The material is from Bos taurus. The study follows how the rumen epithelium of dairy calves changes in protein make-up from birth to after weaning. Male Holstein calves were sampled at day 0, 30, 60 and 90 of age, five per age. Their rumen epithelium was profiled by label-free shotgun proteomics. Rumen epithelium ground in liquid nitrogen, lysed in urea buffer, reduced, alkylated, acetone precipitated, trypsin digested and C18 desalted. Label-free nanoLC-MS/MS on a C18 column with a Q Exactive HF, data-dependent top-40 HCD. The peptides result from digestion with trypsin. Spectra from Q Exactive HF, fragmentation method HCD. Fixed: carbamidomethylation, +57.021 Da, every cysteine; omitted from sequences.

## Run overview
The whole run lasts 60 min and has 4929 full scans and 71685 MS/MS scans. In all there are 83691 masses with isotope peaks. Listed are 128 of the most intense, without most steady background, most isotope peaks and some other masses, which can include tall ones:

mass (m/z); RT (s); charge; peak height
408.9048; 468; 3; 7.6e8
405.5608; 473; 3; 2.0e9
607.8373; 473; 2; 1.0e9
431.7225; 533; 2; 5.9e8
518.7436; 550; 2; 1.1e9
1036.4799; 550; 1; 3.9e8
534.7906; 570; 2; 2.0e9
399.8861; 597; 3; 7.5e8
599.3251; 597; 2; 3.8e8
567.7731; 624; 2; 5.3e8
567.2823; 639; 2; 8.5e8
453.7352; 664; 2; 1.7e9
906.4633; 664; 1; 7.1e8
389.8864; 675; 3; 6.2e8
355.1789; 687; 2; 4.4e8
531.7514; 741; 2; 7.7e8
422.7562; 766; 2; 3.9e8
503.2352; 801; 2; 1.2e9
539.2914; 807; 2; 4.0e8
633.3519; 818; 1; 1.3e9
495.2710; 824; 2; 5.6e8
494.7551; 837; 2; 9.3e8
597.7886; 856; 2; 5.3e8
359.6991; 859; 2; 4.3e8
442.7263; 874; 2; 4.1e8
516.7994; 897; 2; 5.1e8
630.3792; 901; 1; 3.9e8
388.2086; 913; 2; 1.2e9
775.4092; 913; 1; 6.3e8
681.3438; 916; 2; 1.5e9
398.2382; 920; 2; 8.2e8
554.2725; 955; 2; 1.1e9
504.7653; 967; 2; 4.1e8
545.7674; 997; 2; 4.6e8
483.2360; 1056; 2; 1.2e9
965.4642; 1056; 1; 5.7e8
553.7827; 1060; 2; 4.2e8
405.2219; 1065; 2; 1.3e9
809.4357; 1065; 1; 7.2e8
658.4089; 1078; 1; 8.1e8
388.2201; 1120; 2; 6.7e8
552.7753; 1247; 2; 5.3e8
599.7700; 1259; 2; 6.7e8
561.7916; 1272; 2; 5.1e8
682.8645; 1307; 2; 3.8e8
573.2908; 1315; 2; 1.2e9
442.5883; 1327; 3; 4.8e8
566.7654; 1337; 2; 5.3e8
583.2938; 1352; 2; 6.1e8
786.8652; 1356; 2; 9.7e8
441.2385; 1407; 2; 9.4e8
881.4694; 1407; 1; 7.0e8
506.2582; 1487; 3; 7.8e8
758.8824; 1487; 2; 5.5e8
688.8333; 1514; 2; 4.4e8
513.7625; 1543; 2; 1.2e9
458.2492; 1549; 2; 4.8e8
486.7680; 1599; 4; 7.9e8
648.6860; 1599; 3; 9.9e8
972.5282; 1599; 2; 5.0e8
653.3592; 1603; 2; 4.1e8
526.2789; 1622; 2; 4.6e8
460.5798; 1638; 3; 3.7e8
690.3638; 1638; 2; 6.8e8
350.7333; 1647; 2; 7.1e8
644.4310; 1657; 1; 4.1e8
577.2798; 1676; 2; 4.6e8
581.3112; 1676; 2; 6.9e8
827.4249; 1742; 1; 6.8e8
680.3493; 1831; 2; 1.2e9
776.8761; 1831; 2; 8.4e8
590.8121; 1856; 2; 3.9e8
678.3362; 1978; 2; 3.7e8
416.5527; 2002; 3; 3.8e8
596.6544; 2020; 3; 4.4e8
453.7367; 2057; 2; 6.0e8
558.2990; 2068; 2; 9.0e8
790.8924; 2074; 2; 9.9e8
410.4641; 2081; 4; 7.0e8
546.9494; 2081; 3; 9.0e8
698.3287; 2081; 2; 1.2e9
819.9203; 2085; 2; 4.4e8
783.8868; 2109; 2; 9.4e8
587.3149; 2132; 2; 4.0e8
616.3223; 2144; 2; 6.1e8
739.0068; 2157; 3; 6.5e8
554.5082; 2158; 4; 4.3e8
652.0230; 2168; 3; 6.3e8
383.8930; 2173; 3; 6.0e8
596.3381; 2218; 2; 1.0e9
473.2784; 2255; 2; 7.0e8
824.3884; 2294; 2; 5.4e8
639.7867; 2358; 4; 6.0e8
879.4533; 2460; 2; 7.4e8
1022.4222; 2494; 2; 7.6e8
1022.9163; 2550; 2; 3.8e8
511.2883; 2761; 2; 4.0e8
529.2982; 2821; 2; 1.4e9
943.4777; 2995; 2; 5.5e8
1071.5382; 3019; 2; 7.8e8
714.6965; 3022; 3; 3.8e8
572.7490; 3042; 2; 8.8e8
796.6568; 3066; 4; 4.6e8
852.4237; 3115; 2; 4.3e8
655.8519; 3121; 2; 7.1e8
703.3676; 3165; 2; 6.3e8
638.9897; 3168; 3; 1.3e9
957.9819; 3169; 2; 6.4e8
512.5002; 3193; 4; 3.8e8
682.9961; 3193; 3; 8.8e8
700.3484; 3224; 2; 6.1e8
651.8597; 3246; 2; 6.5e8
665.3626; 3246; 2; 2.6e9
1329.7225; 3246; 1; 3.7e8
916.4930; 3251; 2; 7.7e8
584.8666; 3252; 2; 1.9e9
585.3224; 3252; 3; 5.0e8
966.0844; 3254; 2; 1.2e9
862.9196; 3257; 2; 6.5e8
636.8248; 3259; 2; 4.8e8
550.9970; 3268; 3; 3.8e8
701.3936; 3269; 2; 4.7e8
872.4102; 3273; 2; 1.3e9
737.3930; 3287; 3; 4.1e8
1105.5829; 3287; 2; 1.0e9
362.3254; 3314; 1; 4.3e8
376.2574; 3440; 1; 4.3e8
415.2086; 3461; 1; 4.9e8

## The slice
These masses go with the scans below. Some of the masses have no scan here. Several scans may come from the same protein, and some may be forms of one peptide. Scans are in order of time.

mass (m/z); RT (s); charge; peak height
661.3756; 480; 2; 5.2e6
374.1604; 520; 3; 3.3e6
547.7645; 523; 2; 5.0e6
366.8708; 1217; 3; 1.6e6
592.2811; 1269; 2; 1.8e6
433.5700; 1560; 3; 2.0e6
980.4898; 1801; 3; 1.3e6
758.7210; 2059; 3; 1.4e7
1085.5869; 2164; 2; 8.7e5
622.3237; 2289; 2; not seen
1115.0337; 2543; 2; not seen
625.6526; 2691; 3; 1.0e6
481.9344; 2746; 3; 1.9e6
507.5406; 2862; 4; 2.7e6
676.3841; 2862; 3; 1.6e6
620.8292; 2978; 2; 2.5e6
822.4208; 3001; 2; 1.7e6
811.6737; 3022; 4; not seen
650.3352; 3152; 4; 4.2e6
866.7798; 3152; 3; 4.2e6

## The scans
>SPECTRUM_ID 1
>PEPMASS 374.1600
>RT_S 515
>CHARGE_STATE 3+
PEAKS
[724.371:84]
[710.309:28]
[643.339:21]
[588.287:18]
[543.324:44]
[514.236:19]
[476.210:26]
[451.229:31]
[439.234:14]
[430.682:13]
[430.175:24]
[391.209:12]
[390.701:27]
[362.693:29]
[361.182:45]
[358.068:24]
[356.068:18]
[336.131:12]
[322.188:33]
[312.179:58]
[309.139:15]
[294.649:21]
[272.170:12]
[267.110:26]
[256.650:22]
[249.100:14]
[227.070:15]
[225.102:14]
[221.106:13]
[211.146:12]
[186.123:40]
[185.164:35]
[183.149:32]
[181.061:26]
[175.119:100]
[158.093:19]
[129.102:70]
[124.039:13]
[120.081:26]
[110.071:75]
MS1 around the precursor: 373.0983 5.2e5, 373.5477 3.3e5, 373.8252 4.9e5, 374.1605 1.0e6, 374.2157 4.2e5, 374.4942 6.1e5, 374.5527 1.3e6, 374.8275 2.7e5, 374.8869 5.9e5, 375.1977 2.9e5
Proposed sequence: GSEHSFDGER (prob. 90%); or QDQCHEFR picked at isotope +1 (prob. 5%)
From: Carbonic anhydrase 4 (CA4, Q95323)
Assigned peaks under the best match: 110.07 [H immonium] | 120.08 [F immonium] | 158.09 [y1-17] | 175.12 [y1] | 361.18 [y3] | 476.21 [y4] | 710.31 [y6]

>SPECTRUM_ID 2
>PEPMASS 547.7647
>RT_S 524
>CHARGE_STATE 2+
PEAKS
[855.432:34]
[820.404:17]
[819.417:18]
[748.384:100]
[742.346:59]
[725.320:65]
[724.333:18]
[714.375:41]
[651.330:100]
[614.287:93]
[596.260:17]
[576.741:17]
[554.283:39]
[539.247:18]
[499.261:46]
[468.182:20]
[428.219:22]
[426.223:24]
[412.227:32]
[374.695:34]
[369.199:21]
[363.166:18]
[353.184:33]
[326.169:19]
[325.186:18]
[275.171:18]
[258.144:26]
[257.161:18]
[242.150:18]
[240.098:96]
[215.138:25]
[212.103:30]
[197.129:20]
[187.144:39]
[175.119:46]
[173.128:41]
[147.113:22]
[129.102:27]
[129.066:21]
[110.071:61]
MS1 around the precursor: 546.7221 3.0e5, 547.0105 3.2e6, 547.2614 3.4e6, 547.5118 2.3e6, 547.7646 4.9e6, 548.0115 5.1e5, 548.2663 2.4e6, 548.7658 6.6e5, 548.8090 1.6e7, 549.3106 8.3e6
Proposed sequence: (pyro)-QQLNESHQK (prob. 99%)
From: A-kinase anchoring protein 9 (AKAP9, A0A3Q1MK49)
Assigned peaks: 110.07 [H immonium] | 129.10 [y1-18] | 147.11 [y1] | 212.10 [a2] | 240.10 [b2] | 242.15 [internal QL] | 257.16 [y2-18] | 258.14 [y2-17] | 275.17 [y2] | 325.19 [a3] | 353.18 [b3] | 363.17 [y6-17^2] | 412.23 [y3] | 428.22 [y7^2] | 468.18 [internal NESH] | 499.26 [y4] | 539.25 [precursor-17^2] | 724.33 [y6-18] | 725.32 [y6-17] | 742.35 [y6] | 855.43 [y7]

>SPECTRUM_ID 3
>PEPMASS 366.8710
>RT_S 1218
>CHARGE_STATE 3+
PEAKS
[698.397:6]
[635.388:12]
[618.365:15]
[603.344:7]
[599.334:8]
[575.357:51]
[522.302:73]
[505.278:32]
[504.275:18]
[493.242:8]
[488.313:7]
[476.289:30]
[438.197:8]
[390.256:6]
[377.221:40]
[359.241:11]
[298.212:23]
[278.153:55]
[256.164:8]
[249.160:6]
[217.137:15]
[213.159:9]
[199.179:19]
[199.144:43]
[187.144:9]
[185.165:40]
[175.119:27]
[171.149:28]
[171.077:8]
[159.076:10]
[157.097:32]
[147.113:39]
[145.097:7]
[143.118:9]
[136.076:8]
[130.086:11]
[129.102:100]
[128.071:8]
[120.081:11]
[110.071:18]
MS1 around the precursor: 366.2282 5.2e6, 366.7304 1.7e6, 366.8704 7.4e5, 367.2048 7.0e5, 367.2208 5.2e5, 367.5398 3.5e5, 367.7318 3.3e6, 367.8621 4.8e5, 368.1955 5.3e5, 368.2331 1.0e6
Proposed sequence: ITGEVMHALK (prob. 85%); or KIEHDVVMK (prob. 10%)
From: PDZ and LIM domain protein 7 (PDLIM7, Q3SX40)
Assigned peaks under the best match: 110.07 [H immonium] | 129.10 [y1-18] | 130.09 [y1-17] | 147.11 [y1] | 187.14 [a2] | 599.33 [y5] | 698.40 [y6]

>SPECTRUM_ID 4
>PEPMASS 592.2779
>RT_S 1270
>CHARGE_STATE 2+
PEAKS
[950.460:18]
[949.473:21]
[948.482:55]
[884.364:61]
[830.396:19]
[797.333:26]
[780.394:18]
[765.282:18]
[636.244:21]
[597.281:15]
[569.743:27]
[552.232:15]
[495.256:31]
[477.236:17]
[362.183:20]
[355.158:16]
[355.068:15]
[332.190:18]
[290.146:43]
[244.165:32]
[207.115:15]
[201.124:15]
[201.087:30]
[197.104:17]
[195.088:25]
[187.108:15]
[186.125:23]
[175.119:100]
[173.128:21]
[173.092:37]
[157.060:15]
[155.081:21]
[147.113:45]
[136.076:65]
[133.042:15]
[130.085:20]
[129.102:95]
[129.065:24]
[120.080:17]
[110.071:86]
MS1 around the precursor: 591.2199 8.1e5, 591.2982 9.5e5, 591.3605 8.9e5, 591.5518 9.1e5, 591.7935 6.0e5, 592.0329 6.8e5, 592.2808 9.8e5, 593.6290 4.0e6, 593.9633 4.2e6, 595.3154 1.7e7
Proposed sequence: VSISGCGSNFR (prob. 90%)
From: Keratin, type II cytoskeletal 75 (KRT75, Q08D91) (or a close relative)
Assigned peaks: 120.08 [F immonium] | 133.04 [C(cam) immonium] | 175.12 [y1] | 187.11 [b2] | 797.33 [y7] | 884.36 [y8]

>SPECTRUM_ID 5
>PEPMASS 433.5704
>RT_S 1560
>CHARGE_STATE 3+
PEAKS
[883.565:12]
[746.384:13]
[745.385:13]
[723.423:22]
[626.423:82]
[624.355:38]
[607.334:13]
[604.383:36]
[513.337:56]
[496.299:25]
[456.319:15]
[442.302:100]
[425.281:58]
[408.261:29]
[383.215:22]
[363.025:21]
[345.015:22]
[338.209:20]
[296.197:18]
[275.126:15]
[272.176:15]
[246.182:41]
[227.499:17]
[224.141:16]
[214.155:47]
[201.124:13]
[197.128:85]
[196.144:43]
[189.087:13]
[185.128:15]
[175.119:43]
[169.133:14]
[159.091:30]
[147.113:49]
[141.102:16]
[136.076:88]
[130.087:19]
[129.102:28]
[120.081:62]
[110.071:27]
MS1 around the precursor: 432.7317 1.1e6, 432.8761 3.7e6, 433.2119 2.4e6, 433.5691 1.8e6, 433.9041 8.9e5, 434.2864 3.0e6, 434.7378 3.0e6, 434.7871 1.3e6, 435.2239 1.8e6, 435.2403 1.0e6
Proposed sequence: YGNQLVQLAHR (prob. 99%)
From: DNA replication licensing factor MCM7 (MCM7, Q3ZBH9)
Assigned peaks: 110.07 [H immonium] | 136.08 [Y immonium] | 175.12 [y1] | 383.22 [y3] | 496.30 [y4] | 607.33 [y5-17] | 624.36 [y5] | 723.42 [y6]

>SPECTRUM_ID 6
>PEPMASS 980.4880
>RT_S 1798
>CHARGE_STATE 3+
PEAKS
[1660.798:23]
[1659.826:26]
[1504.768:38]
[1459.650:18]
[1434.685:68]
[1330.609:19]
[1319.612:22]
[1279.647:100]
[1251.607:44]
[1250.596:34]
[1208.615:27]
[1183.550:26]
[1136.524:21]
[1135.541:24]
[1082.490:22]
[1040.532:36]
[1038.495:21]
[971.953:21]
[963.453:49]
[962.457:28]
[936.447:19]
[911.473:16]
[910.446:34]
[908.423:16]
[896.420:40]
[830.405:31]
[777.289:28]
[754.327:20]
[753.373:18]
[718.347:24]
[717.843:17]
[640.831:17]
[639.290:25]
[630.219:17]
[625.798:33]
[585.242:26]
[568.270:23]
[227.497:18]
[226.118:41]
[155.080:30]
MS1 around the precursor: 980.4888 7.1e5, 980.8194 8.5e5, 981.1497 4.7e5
Proposed sequence: LQGAPGPHPANPAAPGAPSPGAQAQLGMGHSP picked at isotope +1 (prob. 60%); or something else (prob. 40%)
From: Small ribosomal subunit protein uS2m (MRPS2, P82923), if the peptide is right
Assigned peaks: 155.08 [internal PG] | 226.12 [internal GAP] | 568.27 [y12-18^2] | 585.24 [y6] | 625.80 [y13^2] | 717.84 [y15^2] | 718.35 [y15^2+i] | 753.37 [y16^2] | 830.41 [y18^2] | 1040.53 [b11] | 1135.54 [y12-18] | 1136.52 [y12-17] | 1208.62 [b13] | 1250.60 [y13] | 1251.61 [y13+i] | 1279.65 [b14] | 1319.61 [y14-18] | 1434.69 [y15] | 1504.77 [b17]

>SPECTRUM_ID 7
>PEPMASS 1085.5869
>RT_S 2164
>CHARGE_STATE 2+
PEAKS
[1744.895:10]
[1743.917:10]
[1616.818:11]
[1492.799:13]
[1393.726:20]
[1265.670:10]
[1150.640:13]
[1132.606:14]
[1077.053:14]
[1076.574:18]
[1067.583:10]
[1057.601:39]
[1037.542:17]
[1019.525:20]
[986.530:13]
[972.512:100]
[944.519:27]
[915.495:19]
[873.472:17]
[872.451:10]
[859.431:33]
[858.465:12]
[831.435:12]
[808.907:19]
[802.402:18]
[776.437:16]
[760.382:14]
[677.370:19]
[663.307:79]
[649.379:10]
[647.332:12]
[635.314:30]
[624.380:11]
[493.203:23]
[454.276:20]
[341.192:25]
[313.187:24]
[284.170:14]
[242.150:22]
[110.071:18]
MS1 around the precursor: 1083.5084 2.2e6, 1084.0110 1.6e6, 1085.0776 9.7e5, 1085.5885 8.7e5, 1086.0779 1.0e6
Proposed sequence: unassigned

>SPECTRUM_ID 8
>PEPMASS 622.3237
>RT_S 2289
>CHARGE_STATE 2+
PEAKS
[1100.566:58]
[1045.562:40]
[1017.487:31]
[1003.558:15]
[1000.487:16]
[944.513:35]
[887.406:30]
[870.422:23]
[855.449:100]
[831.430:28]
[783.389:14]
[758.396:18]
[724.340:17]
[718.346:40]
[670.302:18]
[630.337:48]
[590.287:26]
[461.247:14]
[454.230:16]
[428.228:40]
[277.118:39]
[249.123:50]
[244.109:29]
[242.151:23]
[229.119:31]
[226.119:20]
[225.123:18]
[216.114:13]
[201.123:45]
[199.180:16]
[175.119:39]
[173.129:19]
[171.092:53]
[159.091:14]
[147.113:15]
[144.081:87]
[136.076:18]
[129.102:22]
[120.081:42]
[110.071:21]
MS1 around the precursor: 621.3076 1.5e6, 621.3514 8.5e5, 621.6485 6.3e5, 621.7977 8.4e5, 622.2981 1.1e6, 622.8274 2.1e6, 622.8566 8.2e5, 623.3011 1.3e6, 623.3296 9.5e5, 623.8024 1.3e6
Proposed sequence: (+26)-WSLLQEQGTR (prob. 90%)
From: Keratin, type II cytoskeletal 75 (KRT75, Q08D91) (or a close relative)
Assigned peaks: 159.09 [W immonium] | 175.12 [y1] | 461.25 [y4] | 590.29 [y5] | 718.35 [y6] | 831.43 [y7] | 944.51 [y8]

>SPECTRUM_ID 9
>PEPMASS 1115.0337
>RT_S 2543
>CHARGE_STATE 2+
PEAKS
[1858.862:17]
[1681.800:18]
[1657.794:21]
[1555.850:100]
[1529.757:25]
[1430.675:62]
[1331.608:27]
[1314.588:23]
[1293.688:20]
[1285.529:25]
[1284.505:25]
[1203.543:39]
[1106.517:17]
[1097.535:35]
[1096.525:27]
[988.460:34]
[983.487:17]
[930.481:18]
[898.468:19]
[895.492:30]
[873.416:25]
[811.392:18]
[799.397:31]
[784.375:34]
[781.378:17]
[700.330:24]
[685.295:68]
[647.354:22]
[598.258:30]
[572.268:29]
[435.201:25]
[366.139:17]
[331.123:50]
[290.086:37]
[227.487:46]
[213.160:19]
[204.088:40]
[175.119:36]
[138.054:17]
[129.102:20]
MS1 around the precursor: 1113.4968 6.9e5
Proposed sequence: SDQLQQVVQSQGFVSYCQK (prob. 99%)
From: Protein transport protein Sec31A (SEC31A, A0AAA9SZZ0)
Assigned peaks: 129.10 [y1-18] | 331.12 [b3] | 435.20 [y3] | 572.27 [b5] | 598.26 [y4] | 685.30 [y5] | 700.33 [b6] | 781.38 [b7-18] | 784.38 [y6] | 799.40 [b7] | 898.47 [b8] | 988.46 [y8] | 1096.53 [b10-17] | 1097.54 [b10-17+i] | 1106.52 [precursor-17^2] | 1203.54 [y10] | 1314.59 [y11-17] | 1331.61 [y11] | 1430.68 [y12] | 1529.76 [y13] | 1657.79 [y14]

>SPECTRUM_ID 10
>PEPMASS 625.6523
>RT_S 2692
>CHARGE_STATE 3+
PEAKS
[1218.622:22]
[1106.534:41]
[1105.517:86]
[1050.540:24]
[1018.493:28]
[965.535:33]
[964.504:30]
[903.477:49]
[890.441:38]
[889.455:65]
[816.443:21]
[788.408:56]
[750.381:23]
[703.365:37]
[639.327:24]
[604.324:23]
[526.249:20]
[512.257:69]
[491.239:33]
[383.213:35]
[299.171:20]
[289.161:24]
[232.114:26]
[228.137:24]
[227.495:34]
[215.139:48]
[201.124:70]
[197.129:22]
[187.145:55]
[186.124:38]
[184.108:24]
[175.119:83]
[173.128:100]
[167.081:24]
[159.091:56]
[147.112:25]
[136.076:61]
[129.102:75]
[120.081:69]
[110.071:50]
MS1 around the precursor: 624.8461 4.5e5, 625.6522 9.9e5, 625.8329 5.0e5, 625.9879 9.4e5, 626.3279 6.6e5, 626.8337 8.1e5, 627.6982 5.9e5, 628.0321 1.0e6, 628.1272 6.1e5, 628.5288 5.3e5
Proposed sequence: QMVQGLLSETYLEAHR (prob. 99%)
From: DNA replication licensing factor MCM7 (MCM7, Q3ZBH9)
Assigned peaks: 110.07 [H immonium] | 136.08 [Y immonium] | 175.12 [y1] | 232.11 [a2] | 299.17 [internal QGL] | 383.21 [y3] | 512.26 [y4] | 526.25 [b5-18] | 639.33 [b6-18] | 750.38 [y13-17^2] | 788.41 [y6] | 889.46 [y7] | 1018.49 [y8] | 1105.52 [y9] | 1218.62 [y10]

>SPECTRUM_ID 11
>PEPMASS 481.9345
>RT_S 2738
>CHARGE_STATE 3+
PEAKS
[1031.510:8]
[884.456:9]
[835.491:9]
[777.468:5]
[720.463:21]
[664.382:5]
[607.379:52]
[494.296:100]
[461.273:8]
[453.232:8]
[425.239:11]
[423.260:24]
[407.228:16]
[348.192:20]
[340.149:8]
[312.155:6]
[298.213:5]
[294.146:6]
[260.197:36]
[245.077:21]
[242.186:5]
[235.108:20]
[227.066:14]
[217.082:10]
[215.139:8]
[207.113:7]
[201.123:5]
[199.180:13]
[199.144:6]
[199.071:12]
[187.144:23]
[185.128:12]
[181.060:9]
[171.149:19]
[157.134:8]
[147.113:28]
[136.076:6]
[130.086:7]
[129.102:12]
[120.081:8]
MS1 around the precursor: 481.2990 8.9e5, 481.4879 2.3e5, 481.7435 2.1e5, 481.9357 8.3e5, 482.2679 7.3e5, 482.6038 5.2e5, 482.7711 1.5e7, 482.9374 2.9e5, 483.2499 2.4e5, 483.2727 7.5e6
Proposed sequence: VVTLFSDFKPYK (prob. 90%)
From: CD109 antigen (CD109, A0A3Q1M6A2)
Assigned peaks: 120.08 [F immonium] | 129.10 [y1-18] | 130.09 [y1-17] | 136.08 [Y immonium] | 147.11 [y1] | 171.15 [a2] | 199.14 [b2] | 407.23 [y3] | 884.46 [y7] | 1031.51 [y8]

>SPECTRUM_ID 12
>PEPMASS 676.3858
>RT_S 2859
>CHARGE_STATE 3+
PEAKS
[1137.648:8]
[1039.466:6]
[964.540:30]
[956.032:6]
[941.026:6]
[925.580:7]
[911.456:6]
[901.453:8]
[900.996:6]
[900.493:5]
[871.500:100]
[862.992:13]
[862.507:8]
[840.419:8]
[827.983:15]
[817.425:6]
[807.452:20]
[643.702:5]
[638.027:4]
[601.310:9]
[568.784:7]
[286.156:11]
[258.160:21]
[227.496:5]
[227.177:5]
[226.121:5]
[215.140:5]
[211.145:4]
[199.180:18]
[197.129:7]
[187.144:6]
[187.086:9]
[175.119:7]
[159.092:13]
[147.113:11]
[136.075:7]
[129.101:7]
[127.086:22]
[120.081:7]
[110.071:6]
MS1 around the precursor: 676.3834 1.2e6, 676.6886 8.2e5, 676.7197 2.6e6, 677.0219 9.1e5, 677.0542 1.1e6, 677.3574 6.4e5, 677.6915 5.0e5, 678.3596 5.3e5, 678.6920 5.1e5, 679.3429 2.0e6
Proposed sequence: VWSTFLRPDLVRPALEK (prob. 90%)
From: NADP-dependent oxidoreductase domain-containing protein (LOC527068, M0QW04)
Assigned peaks: 120.08 [F immonium] | 129.10 [y1-18] | 147.11 [y1] | 159.09 [W immonium] | 258.16 [a2] | 286.16 [b2] | 827.98 [y14^2] | 862.99 [y15-17^2] | 871.50 [y15^2] | 925.58 [y8] | 941.03 [b16^2] | 956.03 [y16-17^2] | 964.54 [y16^2] | 1137.65 [y10]

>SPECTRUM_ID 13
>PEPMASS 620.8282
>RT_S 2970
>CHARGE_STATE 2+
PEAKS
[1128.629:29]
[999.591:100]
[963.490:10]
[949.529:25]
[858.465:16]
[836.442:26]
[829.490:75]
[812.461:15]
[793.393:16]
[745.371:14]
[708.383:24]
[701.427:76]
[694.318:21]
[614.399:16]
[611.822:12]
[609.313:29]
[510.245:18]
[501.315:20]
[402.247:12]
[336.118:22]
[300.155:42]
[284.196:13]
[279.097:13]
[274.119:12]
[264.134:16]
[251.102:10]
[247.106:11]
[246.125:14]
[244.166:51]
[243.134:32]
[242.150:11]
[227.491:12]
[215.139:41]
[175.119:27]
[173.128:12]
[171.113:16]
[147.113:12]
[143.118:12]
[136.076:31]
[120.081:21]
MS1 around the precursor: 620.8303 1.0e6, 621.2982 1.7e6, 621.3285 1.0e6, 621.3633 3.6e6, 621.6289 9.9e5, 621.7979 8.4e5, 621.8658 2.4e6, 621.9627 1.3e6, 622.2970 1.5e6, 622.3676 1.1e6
Proposed sequence: QYLQVVGMFR (prob. 99%)
From: a variant or close relative of Cytoplasmic aconitate hydratase (ACO1, Q0VCU1)
Assigned peaks: 120.08 [F immonium] | 136.08 [Y immonium] | 175.12 [y1] | 264.13 [a2] | 274.12 [b2-18] | 510.25 [y4] | 609.31 [y5] | 611.82 [precursor-18^2] | 708.38 [y6] | 836.44 [y7] | 949.53 [y8]
Likely also present: IEGLQSLVNLR, 2+, precursor 621.36. Ions: 243.13 [b2] | 300.16 [b3] | 402.25 [y3] | 501.32 [y4] | 614.40 [y5] | 701.43 [y6] | 829.49 [y7] | 999.59 [y9] | 1128.63 [y10]

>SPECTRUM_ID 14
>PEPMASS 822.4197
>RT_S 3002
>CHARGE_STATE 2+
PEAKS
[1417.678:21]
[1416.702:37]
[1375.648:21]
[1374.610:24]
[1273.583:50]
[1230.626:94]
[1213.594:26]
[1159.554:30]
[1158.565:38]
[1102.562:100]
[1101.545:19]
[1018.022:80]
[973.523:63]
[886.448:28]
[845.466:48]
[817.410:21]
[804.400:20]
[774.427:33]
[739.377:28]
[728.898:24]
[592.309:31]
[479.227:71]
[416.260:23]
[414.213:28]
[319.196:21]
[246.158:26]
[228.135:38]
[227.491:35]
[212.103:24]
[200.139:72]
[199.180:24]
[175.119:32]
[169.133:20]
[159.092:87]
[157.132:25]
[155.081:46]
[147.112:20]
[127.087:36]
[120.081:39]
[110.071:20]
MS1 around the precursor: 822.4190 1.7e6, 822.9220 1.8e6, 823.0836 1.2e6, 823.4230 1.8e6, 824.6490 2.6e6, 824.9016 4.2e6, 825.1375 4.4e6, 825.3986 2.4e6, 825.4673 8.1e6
Proposed sequence: NLWQEQACVVAGLR (prob. 99%)
From: Prostamide/prostaglandin F synthase (PRXL2B, Q58CY6)
Assigned peaks: 159.09 [W immonium] | 175.12 [y1] | 200.14 [a2] | 228.14 [b2] | 414.21 [b3] | 416.26 [y4] | 774.43 [y7] | 845.47 [y8] | 973.52 [y9] | 1102.56 [y10] | 1213.59 [y11-17] | 1230.63 [y11] | 1416.70 [y12]

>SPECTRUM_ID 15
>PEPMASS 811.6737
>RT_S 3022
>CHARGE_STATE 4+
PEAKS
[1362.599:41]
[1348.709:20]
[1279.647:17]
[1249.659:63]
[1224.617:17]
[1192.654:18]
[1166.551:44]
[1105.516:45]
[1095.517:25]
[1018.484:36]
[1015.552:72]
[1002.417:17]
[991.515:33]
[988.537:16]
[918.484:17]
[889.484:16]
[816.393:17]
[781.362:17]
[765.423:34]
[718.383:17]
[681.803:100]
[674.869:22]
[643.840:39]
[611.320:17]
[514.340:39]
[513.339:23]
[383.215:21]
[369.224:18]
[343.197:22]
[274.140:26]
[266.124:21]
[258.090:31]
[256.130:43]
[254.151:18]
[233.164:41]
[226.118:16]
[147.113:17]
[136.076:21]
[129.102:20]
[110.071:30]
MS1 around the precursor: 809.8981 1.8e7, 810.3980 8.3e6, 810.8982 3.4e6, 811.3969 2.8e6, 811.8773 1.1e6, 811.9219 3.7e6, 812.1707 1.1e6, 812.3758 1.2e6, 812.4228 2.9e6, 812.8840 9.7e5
Proposed sequence: HQWVVQNN(deam)GHTVMVLLENKPSIAGGGLSTR (prob. 45%); or HQWVVQN(deam)NGHTVMVLLENKPSIAGGGLSTR (prob. 10%); or something else (prob. 45%)
From: Carbonic anhydrase 4 (CA4, Q95323), if the peptide is right
Assigned peaks under the best match: 110.07 [H immonium] | 266.12 [b2] | 718.38 [y8] | 816.39 [b14^2] | 1015.55 [y11]

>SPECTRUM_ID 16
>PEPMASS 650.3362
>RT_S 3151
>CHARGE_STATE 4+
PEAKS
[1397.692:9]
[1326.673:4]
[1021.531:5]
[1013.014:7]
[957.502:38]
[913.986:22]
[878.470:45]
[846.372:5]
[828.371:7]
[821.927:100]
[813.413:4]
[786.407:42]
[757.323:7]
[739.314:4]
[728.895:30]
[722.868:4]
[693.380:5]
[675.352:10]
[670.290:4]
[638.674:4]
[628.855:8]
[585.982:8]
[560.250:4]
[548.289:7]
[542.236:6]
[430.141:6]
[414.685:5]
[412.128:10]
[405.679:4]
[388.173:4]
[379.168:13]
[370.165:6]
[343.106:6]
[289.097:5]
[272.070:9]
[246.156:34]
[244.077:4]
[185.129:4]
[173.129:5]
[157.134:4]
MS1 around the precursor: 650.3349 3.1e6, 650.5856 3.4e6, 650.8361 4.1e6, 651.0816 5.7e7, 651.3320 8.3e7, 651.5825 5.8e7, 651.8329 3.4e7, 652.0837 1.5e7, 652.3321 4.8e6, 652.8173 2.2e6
Proposed sequence: (pyro)-QCASLQTAIADAEQRGELALKDAR (prob. 90%)
From: Keratin, type II cytoskeletal 75 (KRT75, Q08D91) (or a close relative)
Assigned peaks: 157.13 [internal AI-28] | 185.13 [internal AI] | 244.08 [a2] | 246.16 [y2] | 272.07 [b2] | 343.11 [b3] | 412.13 [b4-18] | 430.14 [b4] | 548.29 [y15^3] | 585.98 [y16^3] | 628.86 [y11^2] | 693.38 [y12^2] | 728.90 [y13^2] | 786.41 [y14^2] | 813.41 [y15-17^2] | 821.93 [y15^2] | 878.47 [y16^2] | 913.99 [y17^2]

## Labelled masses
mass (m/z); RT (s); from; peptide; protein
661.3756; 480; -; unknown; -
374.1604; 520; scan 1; GSEHSFDGER; CA4
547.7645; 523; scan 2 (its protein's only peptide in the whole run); (pyro)-QQLNESHQK; AKAP9 (rests on one peptide)
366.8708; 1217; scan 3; ITGEVMHALK; PDLIM7
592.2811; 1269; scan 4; VSISGCGSNFR; KRT75 (or a close relative)
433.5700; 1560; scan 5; YGNQLVQLAHR; MCM7
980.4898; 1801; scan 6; LQGAPGPHPANPAAPGAPSPGAQAQLGMGHSP picked at isotope +1 (uncertain); MRPS2, if the peptide is right
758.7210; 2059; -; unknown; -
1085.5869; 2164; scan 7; unknown; -
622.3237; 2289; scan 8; (+26)-WSLLQEQGTR; KRT75 (or a close relative)
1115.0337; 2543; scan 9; SDQLQQVVQSQGFVSYCQK; SEC31A
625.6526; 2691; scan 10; QMVQGLLSETYLEAHR; MCM7
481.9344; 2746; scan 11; VVTLFSDFKPYK; CD109
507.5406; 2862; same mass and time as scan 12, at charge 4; VWSTFLRPDLVRPALEK; NADP-dependent oxidoreductase domain-containing protein (M0QW04)
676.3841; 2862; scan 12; VWSTFLRPDLVRPALEK; NADP-dependent oxidoreductase domain-containing protein (M0QW04)
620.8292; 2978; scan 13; QYLQVVGMFR; a variant or close relative of ACO1
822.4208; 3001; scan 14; NLWQEQACVVAGLR; PRXL2B
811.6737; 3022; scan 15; HQWVVQNN(deam)GHTVMVLLENKPSIAGGGLSTR (only a guess); CA4, if the peptide is right
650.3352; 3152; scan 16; (pyro)-QCASLQTAIADAEQRGELALKDAR; KRT75 (or a close relative)
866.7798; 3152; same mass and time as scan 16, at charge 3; (pyro)-QCASLQTAIADAEQRGELALKDAR; KRT75 (or a close relative)

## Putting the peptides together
- Scans 4, 8 and 16: 3 peptides of Keratin, type II cytoskeletal 75 (KRT75, Q08D91). These scans cover residues 67-77, 177-186 and 383-406 of its 543 residues.
- Scans 5 and 10: 2 peptides of DNA replication licensing factor MCM7 (MCM7, Q3ZBH9). These scans cover residues 33-43 and 287-302 of its 719 residues.